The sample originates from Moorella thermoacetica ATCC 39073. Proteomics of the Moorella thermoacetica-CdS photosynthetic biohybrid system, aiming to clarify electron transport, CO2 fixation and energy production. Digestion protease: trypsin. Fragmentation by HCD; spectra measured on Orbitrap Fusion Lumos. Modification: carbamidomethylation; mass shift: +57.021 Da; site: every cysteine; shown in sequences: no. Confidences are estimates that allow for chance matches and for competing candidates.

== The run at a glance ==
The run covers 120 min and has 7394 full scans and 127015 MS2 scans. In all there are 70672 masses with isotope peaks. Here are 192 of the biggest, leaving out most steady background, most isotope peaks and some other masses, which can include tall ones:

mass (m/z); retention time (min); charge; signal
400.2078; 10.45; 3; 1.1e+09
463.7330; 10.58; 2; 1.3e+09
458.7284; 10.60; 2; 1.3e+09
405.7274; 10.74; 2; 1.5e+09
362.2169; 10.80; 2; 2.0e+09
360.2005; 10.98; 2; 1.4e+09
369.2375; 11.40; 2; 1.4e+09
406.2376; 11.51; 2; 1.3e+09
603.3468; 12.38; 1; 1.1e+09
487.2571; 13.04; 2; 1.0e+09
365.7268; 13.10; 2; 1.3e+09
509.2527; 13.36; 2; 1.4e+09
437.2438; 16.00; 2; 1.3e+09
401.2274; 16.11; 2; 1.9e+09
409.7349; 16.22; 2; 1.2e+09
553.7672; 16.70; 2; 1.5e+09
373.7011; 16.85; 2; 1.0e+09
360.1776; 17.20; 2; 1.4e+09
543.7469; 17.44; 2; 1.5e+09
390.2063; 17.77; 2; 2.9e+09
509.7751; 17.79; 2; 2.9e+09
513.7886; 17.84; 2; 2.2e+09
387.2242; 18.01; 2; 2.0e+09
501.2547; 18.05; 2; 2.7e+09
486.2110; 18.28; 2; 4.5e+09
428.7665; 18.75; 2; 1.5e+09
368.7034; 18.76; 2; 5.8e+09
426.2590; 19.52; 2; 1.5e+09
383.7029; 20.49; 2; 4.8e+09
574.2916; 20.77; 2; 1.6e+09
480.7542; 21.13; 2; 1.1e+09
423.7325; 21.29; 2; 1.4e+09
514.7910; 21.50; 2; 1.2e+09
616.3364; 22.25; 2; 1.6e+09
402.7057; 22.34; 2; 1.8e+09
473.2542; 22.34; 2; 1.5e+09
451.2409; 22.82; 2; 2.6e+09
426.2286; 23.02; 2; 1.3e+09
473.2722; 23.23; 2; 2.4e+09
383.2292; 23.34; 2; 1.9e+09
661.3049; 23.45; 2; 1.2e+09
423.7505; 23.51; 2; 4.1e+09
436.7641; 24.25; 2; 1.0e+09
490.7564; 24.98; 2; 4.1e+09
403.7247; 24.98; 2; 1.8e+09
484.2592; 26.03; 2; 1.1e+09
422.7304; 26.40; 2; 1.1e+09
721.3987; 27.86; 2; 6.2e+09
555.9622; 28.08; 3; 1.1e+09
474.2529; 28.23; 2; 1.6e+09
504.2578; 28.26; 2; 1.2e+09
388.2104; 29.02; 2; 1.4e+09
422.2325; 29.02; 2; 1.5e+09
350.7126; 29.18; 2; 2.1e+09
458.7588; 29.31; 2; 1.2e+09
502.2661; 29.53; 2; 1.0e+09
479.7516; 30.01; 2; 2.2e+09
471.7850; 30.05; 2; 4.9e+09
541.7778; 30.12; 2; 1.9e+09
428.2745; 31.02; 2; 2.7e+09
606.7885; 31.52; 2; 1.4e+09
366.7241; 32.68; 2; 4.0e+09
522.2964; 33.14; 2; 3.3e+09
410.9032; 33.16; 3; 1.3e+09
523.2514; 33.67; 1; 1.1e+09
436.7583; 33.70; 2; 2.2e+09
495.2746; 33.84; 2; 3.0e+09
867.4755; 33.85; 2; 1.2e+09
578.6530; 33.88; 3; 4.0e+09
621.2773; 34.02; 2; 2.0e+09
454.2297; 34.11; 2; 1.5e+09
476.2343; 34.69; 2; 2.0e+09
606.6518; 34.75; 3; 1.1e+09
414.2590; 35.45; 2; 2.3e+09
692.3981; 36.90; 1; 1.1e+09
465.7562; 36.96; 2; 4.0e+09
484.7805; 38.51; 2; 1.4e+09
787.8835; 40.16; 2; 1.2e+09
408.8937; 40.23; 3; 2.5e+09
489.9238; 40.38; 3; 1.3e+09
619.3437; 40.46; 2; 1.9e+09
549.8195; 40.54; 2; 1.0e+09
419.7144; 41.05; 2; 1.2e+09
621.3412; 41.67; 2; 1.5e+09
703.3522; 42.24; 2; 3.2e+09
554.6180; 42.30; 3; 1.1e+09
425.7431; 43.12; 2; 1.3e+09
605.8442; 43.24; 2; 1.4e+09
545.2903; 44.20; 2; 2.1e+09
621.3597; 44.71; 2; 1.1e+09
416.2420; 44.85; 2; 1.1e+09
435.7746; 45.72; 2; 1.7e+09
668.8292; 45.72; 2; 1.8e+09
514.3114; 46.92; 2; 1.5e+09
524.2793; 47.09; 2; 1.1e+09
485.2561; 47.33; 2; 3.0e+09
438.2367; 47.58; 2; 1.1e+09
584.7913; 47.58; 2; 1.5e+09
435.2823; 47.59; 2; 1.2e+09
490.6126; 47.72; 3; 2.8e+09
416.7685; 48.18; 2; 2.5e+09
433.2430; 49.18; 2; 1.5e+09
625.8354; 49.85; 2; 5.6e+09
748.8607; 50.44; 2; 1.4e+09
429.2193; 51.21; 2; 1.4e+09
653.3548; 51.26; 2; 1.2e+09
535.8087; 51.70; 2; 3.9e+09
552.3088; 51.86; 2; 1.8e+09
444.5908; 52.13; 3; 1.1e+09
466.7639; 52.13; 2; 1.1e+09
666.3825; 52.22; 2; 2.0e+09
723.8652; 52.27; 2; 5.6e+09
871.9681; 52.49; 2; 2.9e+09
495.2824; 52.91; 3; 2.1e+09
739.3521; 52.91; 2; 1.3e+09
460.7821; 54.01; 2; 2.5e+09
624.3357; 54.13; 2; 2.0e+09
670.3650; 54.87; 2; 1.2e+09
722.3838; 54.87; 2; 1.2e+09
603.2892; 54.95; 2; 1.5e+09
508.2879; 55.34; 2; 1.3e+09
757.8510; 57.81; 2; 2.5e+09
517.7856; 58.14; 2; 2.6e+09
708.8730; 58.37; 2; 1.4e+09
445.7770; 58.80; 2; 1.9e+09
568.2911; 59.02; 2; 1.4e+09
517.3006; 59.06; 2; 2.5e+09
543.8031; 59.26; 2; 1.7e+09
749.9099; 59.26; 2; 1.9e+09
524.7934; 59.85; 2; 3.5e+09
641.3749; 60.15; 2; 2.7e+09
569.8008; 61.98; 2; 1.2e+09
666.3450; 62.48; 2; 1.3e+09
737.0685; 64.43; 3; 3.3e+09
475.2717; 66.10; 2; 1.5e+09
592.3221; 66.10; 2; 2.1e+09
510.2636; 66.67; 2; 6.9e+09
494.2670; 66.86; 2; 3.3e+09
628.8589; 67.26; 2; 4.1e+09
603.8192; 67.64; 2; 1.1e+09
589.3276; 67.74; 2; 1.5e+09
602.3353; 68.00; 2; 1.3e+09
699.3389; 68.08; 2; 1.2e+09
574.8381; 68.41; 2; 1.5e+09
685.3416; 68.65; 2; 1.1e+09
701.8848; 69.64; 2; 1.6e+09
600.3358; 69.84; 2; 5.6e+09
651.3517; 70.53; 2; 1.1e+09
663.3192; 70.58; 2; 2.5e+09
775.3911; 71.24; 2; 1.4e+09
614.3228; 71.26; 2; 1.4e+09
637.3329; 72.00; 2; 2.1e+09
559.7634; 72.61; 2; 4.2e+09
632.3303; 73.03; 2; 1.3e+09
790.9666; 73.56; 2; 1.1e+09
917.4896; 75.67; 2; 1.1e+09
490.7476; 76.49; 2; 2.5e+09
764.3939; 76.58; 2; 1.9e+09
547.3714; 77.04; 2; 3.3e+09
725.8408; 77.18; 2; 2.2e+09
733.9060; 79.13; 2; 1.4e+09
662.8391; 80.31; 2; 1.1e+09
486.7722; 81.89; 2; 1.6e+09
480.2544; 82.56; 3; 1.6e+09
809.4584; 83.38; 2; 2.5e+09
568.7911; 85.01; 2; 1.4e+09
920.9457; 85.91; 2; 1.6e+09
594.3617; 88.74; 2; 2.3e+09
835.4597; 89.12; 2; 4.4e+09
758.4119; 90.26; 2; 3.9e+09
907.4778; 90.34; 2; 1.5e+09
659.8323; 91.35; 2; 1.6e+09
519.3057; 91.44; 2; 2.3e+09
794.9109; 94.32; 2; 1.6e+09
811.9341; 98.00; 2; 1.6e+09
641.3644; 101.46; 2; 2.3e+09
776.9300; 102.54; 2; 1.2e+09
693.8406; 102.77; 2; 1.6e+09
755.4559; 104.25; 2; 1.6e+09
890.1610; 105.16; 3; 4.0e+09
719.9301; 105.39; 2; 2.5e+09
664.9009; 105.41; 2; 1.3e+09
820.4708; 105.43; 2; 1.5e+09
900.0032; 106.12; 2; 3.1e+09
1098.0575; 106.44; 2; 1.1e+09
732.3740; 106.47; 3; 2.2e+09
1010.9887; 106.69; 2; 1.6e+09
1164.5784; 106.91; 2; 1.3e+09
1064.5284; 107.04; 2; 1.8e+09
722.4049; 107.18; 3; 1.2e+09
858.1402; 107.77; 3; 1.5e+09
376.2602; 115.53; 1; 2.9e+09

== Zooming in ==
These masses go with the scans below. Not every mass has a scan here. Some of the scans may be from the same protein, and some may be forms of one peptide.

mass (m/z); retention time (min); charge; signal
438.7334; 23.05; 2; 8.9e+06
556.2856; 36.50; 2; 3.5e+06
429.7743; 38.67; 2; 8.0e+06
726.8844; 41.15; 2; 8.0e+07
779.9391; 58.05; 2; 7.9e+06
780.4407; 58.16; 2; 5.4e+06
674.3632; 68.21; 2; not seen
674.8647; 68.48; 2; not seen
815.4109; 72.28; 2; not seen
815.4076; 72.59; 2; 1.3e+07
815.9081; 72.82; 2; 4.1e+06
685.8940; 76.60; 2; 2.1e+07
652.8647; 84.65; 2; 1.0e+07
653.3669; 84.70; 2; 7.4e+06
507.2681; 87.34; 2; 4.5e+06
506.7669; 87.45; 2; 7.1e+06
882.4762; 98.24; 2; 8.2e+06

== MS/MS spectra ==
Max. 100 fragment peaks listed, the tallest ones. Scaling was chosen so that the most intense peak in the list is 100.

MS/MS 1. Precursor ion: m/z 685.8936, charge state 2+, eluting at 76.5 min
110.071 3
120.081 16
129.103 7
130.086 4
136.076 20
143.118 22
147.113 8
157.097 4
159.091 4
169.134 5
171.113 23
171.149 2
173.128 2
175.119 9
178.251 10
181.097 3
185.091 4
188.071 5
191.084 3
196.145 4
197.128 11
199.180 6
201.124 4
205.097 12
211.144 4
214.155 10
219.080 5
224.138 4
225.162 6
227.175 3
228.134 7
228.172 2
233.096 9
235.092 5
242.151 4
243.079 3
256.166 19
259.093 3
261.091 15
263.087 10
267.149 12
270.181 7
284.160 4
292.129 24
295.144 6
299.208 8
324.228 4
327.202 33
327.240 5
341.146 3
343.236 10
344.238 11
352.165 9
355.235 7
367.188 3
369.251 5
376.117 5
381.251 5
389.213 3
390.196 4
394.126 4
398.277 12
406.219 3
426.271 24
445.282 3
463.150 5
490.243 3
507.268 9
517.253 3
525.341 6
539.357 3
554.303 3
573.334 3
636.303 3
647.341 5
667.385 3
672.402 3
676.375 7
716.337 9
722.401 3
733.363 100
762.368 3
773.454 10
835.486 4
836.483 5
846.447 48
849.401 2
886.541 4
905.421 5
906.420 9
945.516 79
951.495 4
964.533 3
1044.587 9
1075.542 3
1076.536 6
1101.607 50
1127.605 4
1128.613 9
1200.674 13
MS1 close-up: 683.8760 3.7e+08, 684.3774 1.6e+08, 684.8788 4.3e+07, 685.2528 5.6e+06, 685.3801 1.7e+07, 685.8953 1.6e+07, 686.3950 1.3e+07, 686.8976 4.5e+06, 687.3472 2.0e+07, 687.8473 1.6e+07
Fragment ions:
ion	m/z
immonium F	120.081
internal VG-CO	129.103
a2	143.118
internal VG	157.097
b2	171.113
y1	175.119
internal IP	211.144
internal VVG	256.166
b3	270.181
a4	299.208
b4	327.202
internal PEN	341.146
internal VVGV	355.235
y6²⁺	367.188
internal GVVI	369.251
a5	398.277
b5	426.271
y4-NH3	490.243
y4	507.268
b6	525.341
y6-NH3	716.337
y6	733.363
y7	846.447
y8	945.516
y9	1044.587
y10	1101.607
y11	1200.674
Hits:
1. AVVGVVIPENFAR	99%

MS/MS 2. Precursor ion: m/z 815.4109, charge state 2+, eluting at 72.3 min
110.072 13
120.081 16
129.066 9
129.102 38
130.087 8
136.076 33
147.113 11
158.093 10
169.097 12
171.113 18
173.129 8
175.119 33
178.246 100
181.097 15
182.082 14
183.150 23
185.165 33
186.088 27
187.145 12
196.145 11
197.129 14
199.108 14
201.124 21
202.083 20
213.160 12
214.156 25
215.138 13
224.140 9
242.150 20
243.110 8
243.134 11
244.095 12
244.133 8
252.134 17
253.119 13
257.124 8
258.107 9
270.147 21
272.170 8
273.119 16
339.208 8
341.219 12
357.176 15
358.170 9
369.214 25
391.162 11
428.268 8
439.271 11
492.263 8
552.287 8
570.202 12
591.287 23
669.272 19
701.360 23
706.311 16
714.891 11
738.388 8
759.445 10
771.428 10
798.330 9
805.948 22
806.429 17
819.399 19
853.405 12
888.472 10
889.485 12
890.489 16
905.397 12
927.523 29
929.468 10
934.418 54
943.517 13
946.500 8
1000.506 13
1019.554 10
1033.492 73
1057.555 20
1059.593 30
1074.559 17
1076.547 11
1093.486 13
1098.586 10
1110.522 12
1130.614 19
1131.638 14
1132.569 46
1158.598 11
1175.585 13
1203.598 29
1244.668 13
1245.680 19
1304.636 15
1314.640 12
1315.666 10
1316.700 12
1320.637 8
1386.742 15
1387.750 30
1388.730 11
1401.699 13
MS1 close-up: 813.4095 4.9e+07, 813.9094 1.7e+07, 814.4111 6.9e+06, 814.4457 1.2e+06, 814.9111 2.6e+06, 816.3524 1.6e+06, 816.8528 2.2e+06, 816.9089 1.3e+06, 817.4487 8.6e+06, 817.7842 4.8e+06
Fragment ions:
ion	m/z
y1-NH3	158.093
y1	175.119
a2	201.124
internal PTA-H2O	252.134
internal PTA	270.147
internal PTAV	369.214
y6	591.287
y14²⁺	701.360
y7	706.311
y8	819.399
y9	934.418
y10	1033.492
y11	1132.569
y12	1203.598
y13	1304.636
y14	1401.699
Hits:
1. DIPTAVVDLDNSGASR	99%

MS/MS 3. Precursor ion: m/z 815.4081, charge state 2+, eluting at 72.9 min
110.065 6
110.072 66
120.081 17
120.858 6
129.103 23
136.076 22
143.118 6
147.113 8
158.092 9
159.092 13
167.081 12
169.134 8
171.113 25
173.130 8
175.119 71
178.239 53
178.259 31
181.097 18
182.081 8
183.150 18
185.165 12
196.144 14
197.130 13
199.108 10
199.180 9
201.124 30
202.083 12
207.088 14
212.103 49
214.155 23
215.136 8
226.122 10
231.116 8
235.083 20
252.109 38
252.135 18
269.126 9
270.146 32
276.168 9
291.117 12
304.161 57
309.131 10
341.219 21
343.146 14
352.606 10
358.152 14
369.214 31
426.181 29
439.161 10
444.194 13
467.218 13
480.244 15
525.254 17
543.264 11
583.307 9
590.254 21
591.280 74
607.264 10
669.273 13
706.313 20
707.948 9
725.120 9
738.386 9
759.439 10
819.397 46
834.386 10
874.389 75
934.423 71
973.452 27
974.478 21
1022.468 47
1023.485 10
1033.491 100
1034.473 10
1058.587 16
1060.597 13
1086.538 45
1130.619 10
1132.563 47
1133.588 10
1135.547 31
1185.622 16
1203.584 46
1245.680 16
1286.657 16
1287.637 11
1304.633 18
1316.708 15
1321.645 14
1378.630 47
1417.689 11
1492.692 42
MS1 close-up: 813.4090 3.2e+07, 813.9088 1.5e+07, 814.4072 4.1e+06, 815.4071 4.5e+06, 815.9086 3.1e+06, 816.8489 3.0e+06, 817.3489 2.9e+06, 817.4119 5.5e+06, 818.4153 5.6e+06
The same precursor as scan 2. Recurring here: scan 2's y6, y7, y8, y9, y10, y11, y12 and y13.
Fragment ions:
ion	m/z
y1-NH3	158.092
y1	175.119
a2	201.124
internal PTA-H2O	252.135
internal PTA	270.146
internal PTAV	369.214
b5-H2O	480.244
internal PTAVVD	583.307
y6	591.280
y7	706.313
y8	819.397
y9	934.423
y10	1033.491
y11	1132.563
b11-H2O	1135.547
y12	1203.584
y13-NH3	1287.637
y13	1304.633
Hits:
1. DIPTAVVDLDNSGASR	99%

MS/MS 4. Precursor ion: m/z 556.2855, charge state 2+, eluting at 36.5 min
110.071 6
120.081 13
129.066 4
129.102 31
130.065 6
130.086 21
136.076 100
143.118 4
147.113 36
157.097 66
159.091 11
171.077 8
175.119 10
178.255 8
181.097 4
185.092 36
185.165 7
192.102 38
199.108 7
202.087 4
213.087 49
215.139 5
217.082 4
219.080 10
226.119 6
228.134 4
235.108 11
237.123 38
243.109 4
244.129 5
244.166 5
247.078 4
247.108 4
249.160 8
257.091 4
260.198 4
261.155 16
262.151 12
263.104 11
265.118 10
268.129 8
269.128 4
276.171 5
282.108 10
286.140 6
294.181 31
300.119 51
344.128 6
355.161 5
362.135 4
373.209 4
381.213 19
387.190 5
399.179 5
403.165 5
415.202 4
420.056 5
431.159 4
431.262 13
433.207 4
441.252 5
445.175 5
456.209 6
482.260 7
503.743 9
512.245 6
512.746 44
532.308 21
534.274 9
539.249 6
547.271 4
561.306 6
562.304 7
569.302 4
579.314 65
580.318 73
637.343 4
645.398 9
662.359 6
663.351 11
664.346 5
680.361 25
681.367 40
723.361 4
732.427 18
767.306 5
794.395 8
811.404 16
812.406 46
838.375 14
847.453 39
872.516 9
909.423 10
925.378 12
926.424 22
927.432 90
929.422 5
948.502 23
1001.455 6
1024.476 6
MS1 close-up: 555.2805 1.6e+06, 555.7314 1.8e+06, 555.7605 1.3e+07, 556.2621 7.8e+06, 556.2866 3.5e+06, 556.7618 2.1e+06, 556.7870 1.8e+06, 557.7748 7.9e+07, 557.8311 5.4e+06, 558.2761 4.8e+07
Fragment ions:
ion	m/z
y1-H2O	129.102
y1-NH3	130.086
immonium Y	136.076
y1	147.113
a2	237.123
y2-NH3	244.129
b2-H2O	247.108
y2	261.155
b2	265.118
b3-H2O	362.135
y4	431.262
y5	532.308
y6	645.398
y7	732.427
y8	847.453
y9	948.502
Hits:
1. YTDSLTGLNK	99%
Likely co-fragmented peptide: SPDMTPTSFK/2 at m/z 555.76, with b2 185.092, y2 294.181, b3 300.119, y3 381.213, b4 431.159, y4 482.260, y5 579.314, y6 680.361, y7 811.404, y8 926.424

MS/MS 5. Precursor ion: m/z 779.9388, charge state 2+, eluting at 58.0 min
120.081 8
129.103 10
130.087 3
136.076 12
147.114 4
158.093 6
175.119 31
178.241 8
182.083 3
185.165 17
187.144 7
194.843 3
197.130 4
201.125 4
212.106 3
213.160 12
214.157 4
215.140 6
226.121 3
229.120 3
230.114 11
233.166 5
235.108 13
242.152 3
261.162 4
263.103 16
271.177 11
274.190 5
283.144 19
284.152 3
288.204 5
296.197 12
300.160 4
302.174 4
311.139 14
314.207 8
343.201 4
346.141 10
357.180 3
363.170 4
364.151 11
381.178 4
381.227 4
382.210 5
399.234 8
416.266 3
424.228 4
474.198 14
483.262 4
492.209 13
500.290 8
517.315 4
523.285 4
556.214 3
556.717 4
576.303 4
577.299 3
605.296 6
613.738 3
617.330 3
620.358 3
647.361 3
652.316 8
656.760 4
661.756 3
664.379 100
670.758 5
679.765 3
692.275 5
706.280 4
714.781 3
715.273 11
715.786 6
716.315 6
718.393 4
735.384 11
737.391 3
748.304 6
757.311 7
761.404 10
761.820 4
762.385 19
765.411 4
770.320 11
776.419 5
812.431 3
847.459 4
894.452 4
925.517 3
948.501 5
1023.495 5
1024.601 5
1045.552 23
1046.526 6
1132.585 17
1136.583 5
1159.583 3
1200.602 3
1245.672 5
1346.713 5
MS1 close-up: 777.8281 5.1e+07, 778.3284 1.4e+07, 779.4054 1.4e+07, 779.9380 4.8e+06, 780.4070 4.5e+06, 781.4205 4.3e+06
Fragment ions:
ion	m/z
y1-H2O	129.103
y1-NH3	130.087
y1	147.114
a2	185.165
b2	213.160
b3-H2O	296.197
b3	314.207
y8²⁺	424.228
y10²⁺	523.285
y5	576.303
y7	776.419
y8	847.459
y9	948.501
y10	1045.552
y11	1132.585
y12	1245.672
y13	1346.713
Hits:
1. VITISPTASLTEAQK	99%

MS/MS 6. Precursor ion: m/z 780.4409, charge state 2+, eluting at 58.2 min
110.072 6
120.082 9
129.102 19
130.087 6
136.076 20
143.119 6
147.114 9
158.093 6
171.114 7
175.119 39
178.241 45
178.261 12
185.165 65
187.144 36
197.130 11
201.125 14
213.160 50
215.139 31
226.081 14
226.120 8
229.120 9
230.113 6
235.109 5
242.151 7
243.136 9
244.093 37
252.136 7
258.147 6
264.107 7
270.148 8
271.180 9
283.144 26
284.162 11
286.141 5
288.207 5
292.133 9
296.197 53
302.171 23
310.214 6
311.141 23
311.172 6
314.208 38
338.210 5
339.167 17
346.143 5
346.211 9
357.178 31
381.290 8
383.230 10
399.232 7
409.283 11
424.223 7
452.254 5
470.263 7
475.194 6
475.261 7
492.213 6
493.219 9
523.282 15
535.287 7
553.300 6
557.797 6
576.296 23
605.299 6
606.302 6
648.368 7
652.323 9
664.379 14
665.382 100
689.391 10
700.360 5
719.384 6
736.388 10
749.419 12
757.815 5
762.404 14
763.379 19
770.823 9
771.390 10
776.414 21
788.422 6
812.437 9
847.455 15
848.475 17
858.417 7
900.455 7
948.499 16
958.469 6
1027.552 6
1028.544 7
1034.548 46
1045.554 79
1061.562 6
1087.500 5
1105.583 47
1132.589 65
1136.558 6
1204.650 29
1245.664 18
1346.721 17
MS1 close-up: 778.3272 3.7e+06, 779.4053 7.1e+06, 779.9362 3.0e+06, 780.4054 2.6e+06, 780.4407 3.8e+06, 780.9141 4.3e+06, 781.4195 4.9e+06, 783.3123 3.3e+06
Fragment ions:
ion	m/z
y1-H2O	129.102
y1-NH3	130.087
y1	147.114
a2	185.165
b2	213.160
internal PTA-H2O	252.136
y2-NH3	258.147
internal PTA	270.148
internal TIS-H2O	284.162
internal SPT	286.141
b3-H2O	296.197
internal TIS	302.171
b3	314.208
y3	346.211
internal SPTA	357.178
b4-H2O	409.283
y8²⁺	424.223
internal PTASL	470.263
y10²⁺	523.282
y11-H2O²⁺	557.797
y5	576.296
y6	689.391
y7	776.414
y8	847.455
y9	948.499
y10-H2O	1027.552
y10-NH3	1028.544
y10	1045.554
y11	1132.589
y12	1245.664
y13	1346.721
Hits:
1. VITISPTASLTEAQK selected as M+1	99%

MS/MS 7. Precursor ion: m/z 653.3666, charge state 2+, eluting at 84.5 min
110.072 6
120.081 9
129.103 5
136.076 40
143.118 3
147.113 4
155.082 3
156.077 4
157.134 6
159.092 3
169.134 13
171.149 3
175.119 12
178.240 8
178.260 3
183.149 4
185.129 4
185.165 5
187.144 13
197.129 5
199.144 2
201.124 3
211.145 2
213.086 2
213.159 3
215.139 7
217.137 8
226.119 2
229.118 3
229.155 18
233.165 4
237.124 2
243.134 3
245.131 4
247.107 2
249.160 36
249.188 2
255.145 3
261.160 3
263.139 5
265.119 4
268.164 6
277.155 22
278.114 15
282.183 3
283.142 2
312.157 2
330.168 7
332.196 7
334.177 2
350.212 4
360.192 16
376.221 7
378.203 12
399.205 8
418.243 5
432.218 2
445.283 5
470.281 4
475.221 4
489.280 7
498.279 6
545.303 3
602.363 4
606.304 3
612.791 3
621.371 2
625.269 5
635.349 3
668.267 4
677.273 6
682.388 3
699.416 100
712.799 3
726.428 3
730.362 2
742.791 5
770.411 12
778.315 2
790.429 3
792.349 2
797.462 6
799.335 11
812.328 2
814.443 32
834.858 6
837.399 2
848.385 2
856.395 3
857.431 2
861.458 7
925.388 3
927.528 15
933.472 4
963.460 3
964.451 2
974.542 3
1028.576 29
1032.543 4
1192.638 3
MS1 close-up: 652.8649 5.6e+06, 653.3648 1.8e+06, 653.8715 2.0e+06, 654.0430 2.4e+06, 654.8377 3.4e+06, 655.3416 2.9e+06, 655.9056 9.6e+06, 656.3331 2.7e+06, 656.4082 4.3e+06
Fragment ions:
ion	m/z
immonium Y	136.076
internal LA-CO	157.134
y1	175.119
internal PL-CO	183.149
internal LA	185.129
internal TI-CO	187.144
internal TI-H2O	197.129
internal ID-CO	201.124
internal PL	211.145
internal DP	213.086
internal TI	215.139
internal ID	229.118
internal YT-CO	237.124
internal YT-H2O	247.107
a2	249.160
internal YT	265.119
b2	277.155
internal PLA	282.183
internal TID-H2O	312.157
internal TID	330.168
y7²⁺	350.212
b3-H2O	360.192
b3	378.203
y4	418.243
y5	489.280
y6	602.363
y7-NH3	682.388
y7	699.416
y8	814.443
y9	927.528
y10	1028.576
Hits:
1. LYTIDPLASVGR selected as M+1	99%

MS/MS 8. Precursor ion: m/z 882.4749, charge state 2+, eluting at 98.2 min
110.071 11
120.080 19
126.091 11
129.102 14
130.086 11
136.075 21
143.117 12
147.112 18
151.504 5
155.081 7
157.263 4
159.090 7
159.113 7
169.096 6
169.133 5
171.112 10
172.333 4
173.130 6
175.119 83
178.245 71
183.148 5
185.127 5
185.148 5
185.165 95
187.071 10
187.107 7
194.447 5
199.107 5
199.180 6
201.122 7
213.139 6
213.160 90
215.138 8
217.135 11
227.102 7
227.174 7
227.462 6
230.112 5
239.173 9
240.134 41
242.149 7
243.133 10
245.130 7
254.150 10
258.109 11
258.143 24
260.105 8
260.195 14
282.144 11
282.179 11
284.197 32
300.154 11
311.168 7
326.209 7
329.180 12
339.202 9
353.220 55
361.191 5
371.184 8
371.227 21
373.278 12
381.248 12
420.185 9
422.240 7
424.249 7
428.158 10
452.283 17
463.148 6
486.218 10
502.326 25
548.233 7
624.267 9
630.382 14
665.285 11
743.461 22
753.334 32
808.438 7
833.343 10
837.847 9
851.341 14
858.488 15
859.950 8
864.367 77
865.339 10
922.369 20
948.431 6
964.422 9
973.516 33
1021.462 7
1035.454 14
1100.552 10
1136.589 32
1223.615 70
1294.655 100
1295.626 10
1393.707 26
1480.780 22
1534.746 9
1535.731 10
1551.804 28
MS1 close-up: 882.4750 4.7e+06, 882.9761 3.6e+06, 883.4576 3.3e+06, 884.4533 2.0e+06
Fragment ions:
ion	m/z
y1-H2O	129.102
y1-NH3	130.086
immonium Y	136.075
internal VA-CO	143.117
y1	147.112
internal SV-CO	159.113
internal SV-H2O	169.096
internal VA	171.112
a2	185.165
internal SV	187.107
internal LI-CO	199.180
b2	213.160
internal EL-CO	215.138
internal LI	227.174
internal QE-CO	230.112
internal VAS-H2O	240.134
internal LQ	242.149
internal EL	243.133
internal QE	258.109
internal VAS	258.143
y2	260.195
b3	284.197
internal ASVA	329.180
b4-H2O	353.220
b4	371.227
y3	373.278
b5-H2O	452.283
internal DLQE	486.218
y4	502.326
y5	630.382
y6	743.461
y7	858.488
y8	973.516
y9	1136.589
y10	1223.615
y11	1294.655
y12	1393.707
y13	1480.780
y14-NH3	1534.746
y14	1551.804
Hits:
1. LVASVASYDDLQELIK	99%

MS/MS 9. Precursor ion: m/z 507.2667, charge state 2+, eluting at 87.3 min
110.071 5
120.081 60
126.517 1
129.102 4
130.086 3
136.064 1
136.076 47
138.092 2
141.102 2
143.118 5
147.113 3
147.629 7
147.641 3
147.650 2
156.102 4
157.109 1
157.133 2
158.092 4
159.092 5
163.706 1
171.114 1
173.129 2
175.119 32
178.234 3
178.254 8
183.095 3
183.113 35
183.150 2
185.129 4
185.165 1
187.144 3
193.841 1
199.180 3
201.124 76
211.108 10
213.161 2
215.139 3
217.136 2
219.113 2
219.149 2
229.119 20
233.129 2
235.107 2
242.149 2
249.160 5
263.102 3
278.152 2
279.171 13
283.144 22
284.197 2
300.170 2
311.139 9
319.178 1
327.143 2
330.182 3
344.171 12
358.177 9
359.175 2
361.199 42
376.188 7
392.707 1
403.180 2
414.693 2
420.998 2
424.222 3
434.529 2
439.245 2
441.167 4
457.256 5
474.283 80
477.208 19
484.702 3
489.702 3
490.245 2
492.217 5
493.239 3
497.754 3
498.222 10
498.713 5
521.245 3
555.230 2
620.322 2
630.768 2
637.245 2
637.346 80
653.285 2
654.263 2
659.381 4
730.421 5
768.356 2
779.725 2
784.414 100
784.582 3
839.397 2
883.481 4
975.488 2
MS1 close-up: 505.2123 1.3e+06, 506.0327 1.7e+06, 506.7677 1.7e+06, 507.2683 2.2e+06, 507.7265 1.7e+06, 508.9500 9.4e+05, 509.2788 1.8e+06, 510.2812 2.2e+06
Fragment ions:
ion	m/z
immonium F	120.081
immonium Y	136.076
y1-H2O	157.109
y1-NH3	158.092
immonium W	159.092
y1	175.119
a2	201.124
b2-H2O	211.108
b2	229.119
internal FY-CO	283.144
internal LW	300.170
internal FY	311.139
y4²⁺	319.178
y2-NH3	344.171
b3-H2O	358.177
y2	361.199
b3	376.188
y5²⁺	392.707
internal FYL	424.222
y3-NH3	457.256
y3	474.283
b4-H2O	521.245
y4-NH3	620.322
y4	637.346
y5	784.414
y6	883.481
Hits:
1. EVFYLWR selected as M+1	99%

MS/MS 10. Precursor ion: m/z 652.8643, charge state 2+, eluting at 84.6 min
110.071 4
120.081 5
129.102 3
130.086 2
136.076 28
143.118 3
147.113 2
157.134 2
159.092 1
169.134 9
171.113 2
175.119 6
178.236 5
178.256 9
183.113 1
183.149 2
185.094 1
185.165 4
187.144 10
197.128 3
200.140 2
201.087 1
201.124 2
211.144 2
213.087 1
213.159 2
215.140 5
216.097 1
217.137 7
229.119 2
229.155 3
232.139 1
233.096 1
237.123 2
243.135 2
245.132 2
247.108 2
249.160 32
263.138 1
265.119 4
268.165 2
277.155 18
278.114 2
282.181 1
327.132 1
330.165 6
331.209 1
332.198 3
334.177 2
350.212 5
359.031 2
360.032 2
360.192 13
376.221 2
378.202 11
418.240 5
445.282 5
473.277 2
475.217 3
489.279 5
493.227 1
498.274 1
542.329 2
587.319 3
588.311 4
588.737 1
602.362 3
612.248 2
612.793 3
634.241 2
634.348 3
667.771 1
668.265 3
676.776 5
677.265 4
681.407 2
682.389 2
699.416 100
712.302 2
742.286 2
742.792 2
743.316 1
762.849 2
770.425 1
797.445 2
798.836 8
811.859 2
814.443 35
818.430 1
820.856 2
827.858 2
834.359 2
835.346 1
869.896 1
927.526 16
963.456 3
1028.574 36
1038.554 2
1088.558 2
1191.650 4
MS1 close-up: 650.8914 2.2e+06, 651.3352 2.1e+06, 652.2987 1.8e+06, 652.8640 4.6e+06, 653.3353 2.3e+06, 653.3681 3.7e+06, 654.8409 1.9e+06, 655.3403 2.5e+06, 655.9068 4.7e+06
Fragment ions:
ion	m/z
immonium Y	136.076
y1	175.119
internal PL-CO	183.149
internal DP-CO	185.094
internal TI-CO	187.144
internal TI-H2O	197.128
internal ID-CO	201.124
internal PL	211.144
internal DP	213.087
internal TI	215.140
internal ID	229.119
y2	232.139
internal YT-CO	237.123
internal YT-H2O	247.108
a2	249.160
internal YT	265.119
b2	277.155
internal PLA	282.181
internal TID	330.165
y3	331.209
y7²⁺	350.212
b3-H2O	360.192
b3	378.202
y4	418.240
b4-H2O	473.277
y5	489.279
internal YTID	493.227
y11-H2O²⁺	587.319
y6	602.362
y7-H2O	681.407
y7-NH3	682.389
y7	699.416
y8	814.443
y9	927.526
y10	1028.574
Hits:
1. LYTIDPLASVGR	99%

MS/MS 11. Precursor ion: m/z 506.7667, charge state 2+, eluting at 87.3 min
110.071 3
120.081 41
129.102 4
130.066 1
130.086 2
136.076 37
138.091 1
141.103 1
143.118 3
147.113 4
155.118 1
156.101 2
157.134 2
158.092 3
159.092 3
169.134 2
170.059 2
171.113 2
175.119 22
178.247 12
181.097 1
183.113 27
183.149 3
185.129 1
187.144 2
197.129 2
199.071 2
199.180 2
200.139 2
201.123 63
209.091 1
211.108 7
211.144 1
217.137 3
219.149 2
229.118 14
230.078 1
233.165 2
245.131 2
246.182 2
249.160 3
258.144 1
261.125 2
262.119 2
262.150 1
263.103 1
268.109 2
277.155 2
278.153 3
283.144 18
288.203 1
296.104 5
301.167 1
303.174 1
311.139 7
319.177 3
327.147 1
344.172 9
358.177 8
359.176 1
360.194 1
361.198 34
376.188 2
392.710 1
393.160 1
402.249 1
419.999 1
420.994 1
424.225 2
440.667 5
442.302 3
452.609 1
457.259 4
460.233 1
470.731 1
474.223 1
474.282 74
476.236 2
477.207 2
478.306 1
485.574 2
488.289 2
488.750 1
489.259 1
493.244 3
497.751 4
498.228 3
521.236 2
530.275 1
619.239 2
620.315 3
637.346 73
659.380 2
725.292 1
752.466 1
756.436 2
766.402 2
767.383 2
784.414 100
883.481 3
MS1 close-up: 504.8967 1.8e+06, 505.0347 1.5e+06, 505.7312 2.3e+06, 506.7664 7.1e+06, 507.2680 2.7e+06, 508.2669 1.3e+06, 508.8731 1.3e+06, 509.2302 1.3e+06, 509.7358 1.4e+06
Fragment ions:
ion	m/z
immonium F	120.081
immonium Y	136.076
y1-NH3	158.092
immonium W	159.092
y1	175.119
a2	201.123
b2-H2O	211.108
b2	229.118
internal YL-CO	249.160
internal YL	277.155
internal FY-CO	283.144
internal FY	311.139
y4²⁺	319.177
y2-NH3	344.172
b3-H2O	358.177
y2	361.198
b3	376.188
y5²⁺	392.710
internal FYL	424.225
y3-NH3	457.259
y3	474.282
b4-H2O	521.236
y4-NH3	620.315
y4	637.346
y5-NH3	767.383
y5	784.414
y6	883.481
Hits:
1. EVFYLWR	99%

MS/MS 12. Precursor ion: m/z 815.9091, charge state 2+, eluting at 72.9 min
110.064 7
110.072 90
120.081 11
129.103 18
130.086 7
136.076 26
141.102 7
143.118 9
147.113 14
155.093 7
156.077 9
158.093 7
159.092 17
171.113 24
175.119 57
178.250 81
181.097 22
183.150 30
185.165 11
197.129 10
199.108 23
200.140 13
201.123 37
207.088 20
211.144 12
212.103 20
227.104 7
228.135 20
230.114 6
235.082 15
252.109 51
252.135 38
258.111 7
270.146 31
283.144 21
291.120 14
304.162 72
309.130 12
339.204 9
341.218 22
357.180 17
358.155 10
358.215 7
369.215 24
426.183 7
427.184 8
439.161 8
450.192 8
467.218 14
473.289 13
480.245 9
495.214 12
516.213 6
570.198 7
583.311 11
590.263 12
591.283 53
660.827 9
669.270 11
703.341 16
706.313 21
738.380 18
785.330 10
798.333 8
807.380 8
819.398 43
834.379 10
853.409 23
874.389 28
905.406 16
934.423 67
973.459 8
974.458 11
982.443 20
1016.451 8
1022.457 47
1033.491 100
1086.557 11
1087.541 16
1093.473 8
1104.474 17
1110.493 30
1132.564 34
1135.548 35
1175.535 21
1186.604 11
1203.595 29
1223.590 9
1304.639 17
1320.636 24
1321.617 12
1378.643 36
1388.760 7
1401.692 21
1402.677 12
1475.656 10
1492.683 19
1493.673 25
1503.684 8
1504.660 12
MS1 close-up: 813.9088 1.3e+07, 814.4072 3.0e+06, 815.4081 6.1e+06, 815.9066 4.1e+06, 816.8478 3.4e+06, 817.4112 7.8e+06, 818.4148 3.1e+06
Fragment ions:
ion	m/z
y1-NH3	158.093
y1	175.119
a2	201.123
internal PTA-H2O	252.135
internal PTA	270.146
internal PTAV	369.215
b5-H2O	480.245
internal PTAVVD	583.311
y6	591.283
y7	706.313
y8	819.398
y9	934.423
y10-NH3	1016.451
y10	1033.491
y11	1132.564
b11-H2O	1135.548
y12	1203.595
b12-NH3	1223.590
y13	1304.639
y14	1401.692
Hits:
1. DIPTAVVDLDNSGASR selected as M+1	99%

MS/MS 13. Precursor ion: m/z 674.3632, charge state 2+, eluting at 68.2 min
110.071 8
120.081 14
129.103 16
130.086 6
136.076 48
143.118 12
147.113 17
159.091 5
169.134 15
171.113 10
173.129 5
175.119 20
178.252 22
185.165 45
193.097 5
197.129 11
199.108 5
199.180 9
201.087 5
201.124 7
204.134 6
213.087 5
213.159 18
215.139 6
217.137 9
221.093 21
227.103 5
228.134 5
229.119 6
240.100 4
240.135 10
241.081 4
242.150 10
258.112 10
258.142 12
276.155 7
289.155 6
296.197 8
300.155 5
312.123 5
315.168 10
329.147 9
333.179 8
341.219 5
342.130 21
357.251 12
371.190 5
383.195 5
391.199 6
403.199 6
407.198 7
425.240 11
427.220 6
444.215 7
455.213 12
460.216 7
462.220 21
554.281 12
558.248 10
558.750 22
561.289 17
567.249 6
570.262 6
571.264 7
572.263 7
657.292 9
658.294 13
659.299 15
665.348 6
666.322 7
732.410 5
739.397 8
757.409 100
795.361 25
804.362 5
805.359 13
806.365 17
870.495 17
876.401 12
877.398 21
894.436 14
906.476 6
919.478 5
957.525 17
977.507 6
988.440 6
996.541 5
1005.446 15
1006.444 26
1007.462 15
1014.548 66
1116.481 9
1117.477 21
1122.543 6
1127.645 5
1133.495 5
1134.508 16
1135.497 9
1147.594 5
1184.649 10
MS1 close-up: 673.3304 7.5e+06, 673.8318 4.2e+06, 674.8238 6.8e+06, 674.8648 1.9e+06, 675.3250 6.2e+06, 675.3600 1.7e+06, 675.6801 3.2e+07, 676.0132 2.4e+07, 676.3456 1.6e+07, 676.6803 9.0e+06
Fragment ions:
ion	m/z
y1-H2O	129.103
y1-NH3	130.086
immonium Y	136.076
y1	147.113
a2	193.097
y2	204.134
b2	221.093
internal GIG	228.134
internal PVV	296.197
y3-H2O	315.168
y3	333.179
b4	391.199
internal PVVE	425.240
b5-H2O	460.216
y4	462.220
internal PVVEE	554.281
y5	561.289
y7-H2O	739.397
y7	757.409
y8	870.495
y9	957.525
y10-H2O	996.541
y10	1014.548
y12	1184.649
Hits:
1. YGIGSLPVVEEGK	99%
Likely co-fragmented peptide: VLQEAFSYMEK/2 at m/z 672.83, with b2 213.159, y2 276.155, b3 341.219, y3 407.198, y4 570.262, y5 657.292, y6 804.362

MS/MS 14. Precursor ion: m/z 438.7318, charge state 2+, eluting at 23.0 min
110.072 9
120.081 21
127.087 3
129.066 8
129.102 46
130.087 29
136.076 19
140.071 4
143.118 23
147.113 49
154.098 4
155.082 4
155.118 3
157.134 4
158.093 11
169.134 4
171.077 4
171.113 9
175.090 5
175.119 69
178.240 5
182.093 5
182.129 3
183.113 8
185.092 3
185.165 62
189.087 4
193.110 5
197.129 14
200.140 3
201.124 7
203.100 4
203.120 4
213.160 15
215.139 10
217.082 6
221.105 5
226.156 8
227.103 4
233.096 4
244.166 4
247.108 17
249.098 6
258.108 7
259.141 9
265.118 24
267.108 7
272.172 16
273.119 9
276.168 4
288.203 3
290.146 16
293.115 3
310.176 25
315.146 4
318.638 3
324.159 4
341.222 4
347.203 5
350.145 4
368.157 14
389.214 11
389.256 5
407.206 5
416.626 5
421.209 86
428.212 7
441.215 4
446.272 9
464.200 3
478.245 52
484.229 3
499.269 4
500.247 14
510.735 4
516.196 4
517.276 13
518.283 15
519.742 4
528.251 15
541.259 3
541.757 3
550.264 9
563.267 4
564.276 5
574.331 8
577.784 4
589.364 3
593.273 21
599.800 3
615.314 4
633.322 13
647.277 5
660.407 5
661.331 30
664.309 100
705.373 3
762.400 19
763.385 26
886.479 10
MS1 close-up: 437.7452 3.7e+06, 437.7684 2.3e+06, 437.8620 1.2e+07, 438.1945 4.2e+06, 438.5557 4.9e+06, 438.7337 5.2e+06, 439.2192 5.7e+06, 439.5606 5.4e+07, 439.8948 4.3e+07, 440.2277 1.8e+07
Fragment ions:
ion	m/z
y1-NH3	158.093
y1	175.119
a2	185.165
b2	213.160
internal ADA	258.108
y2-NH3	259.141
y2	276.168
y3	407.206
y4	478.245
y5	593.273
y6-NH3	647.277
y6	664.309
Hits:
1. LVADAMTR	90%
Likely co-fragmented peptide: VAMEPKPYEPR/3 at m/z 439.56, with b2 171.113, y2 272.172, b5 528.251, y4 564.276, y5 661.331, y7 886.479

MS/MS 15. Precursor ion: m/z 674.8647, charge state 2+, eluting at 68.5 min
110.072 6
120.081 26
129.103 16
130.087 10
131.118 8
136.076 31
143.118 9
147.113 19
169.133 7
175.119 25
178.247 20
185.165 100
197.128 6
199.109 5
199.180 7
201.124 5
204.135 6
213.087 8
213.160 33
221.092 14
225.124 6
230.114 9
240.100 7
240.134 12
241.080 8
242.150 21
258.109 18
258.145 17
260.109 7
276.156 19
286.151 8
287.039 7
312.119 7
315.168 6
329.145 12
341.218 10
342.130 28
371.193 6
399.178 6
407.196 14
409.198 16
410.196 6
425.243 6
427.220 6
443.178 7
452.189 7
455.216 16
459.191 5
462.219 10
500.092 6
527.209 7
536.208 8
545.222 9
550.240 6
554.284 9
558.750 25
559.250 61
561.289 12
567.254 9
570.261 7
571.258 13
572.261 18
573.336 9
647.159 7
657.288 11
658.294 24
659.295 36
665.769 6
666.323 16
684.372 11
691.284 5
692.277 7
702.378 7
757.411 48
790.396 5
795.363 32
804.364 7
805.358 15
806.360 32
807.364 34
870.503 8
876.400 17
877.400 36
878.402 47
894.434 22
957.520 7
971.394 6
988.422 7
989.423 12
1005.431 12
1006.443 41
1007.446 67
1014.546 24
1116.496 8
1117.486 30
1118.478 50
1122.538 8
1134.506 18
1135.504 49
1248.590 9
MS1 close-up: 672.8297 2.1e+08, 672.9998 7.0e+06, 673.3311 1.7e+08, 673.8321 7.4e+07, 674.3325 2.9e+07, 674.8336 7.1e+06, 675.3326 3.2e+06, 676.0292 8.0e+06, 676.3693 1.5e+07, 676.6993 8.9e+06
Fragment ions:
ion	m/z
y1-H2O	129.103
y1-NH3	130.087
immonium Y	136.076
y1	147.113
y2	204.135
b2	221.092
y3-H2O	315.168
y4	462.219
y5	561.289
y7	757.411
y8	870.503
y9	957.520
y10	1014.546
Hits:
1. YGIGSLPVVEEGK selected as M+1	90%

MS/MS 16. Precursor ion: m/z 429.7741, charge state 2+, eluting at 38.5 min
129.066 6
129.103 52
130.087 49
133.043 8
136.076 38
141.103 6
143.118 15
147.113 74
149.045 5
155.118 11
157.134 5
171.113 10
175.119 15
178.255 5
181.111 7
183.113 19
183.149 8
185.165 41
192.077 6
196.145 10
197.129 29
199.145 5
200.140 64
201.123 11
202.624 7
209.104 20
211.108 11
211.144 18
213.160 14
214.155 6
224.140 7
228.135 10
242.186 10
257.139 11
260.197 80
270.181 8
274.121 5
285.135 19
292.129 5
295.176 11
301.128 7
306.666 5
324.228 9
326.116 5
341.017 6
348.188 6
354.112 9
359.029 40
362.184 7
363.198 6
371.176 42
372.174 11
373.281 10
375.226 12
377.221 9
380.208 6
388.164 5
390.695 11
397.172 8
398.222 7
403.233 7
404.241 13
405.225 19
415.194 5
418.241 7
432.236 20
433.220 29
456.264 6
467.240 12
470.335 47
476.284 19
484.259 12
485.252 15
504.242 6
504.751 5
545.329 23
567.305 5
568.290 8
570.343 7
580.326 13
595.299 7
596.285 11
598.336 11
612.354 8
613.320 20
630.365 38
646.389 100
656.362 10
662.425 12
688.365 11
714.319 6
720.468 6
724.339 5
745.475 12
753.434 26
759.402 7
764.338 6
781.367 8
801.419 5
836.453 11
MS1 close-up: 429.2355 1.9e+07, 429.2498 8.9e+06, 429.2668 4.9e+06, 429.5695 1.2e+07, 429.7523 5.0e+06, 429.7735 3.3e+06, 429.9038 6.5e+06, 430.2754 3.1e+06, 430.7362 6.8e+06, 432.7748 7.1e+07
Fragment ions:
ion	m/z
y1	175.119
a2	185.165
b2	213.160
a3	242.186
b3	270.181
y3	363.198
y4	476.284
y6	646.389
Hits:
1. LVGIITSR	50%
2. other	50%
Likely co-fragmented peptide: HFISLIK/2 at m/z 429.27, with y1 147.113, y2 260.197, b2 285.135, y3 373.281, b3 398.222, b4 485.252, b5 598.336, y6 720.468

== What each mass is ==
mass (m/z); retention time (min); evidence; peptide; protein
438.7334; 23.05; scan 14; LVADAMTR; Diguanylate cyclase (GGDEF domain) (Q2RL38)
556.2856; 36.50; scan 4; YTDSLTGLNK; Diguanylate cyclase (GGDEF domain) (Q2RL38)
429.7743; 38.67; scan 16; LVGIITSR (only a guess); Diguanylate cyclase (GGDEF domain) (Q2RL38), if the peptide is right
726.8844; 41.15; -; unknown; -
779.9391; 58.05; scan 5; VITISPTASLTEAQK; Diguanylate cyclase (GGDEF domain) (Q2RL38)
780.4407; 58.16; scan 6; VITISPTASLTEAQK selected as M+1; Diguanylate cyclase (GGDEF domain) (Q2RL38)
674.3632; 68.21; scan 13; YGIGSLPVVEEGK; Diguanylate cyclase (GGDEF domain) (Q2RL38)
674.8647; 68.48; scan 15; YGIGSLPVVEEGK selected as M+1; Diguanylate cyclase (GGDEF domain) (Q2RL38)
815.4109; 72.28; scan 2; DIPTAVVDLDNSGASR; ABC-2 (Q2RG22)
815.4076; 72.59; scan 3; DIPTAVVDLDNSGASR; ABC-2 (Q2RG22)
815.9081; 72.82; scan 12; DIPTAVVDLDNSGASR selected as M+1; ABC-2 (Q2RG22)
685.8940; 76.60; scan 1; AVVGVVIPENFAR; ABC-2 (Q2RG22)
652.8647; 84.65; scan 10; LYTIDPLASVGR; Diguanylate cyclase (GGDEF domain) (Q2RL38)
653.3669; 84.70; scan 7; LYTIDPLASVGR selected as M+1; Diguanylate cyclase (GGDEF domain) (Q2RL38)
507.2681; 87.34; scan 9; EVFYLWR selected as M+1; ABC-2 (Q2RG22)
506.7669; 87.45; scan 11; EVFYLWR; ABC-2 (Q2RG22)
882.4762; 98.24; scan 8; LVASVASYDDLQELIK; ABC-2 (Q2RG22)

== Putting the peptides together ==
- Scans 1, 2, 3, 8, 9, 11 and 12: 4 peptides of ABC-2 (Moth_2330, Q2RG22). These scans cover residues 12-18, 48-63, 77-92 and 96-108 of its 379 residues.
- Scans 4, 5, 6, 7, 10, 13, 14 and 15: 5 peptides of Diguanylate cyclase (GGDEF domain) (Moth_0521, Q2RL38). These scans cover residues 12-23, 31-43, 61-68, 70-84 and 118-127 of its 290 residues. Scan 16 may belong here too.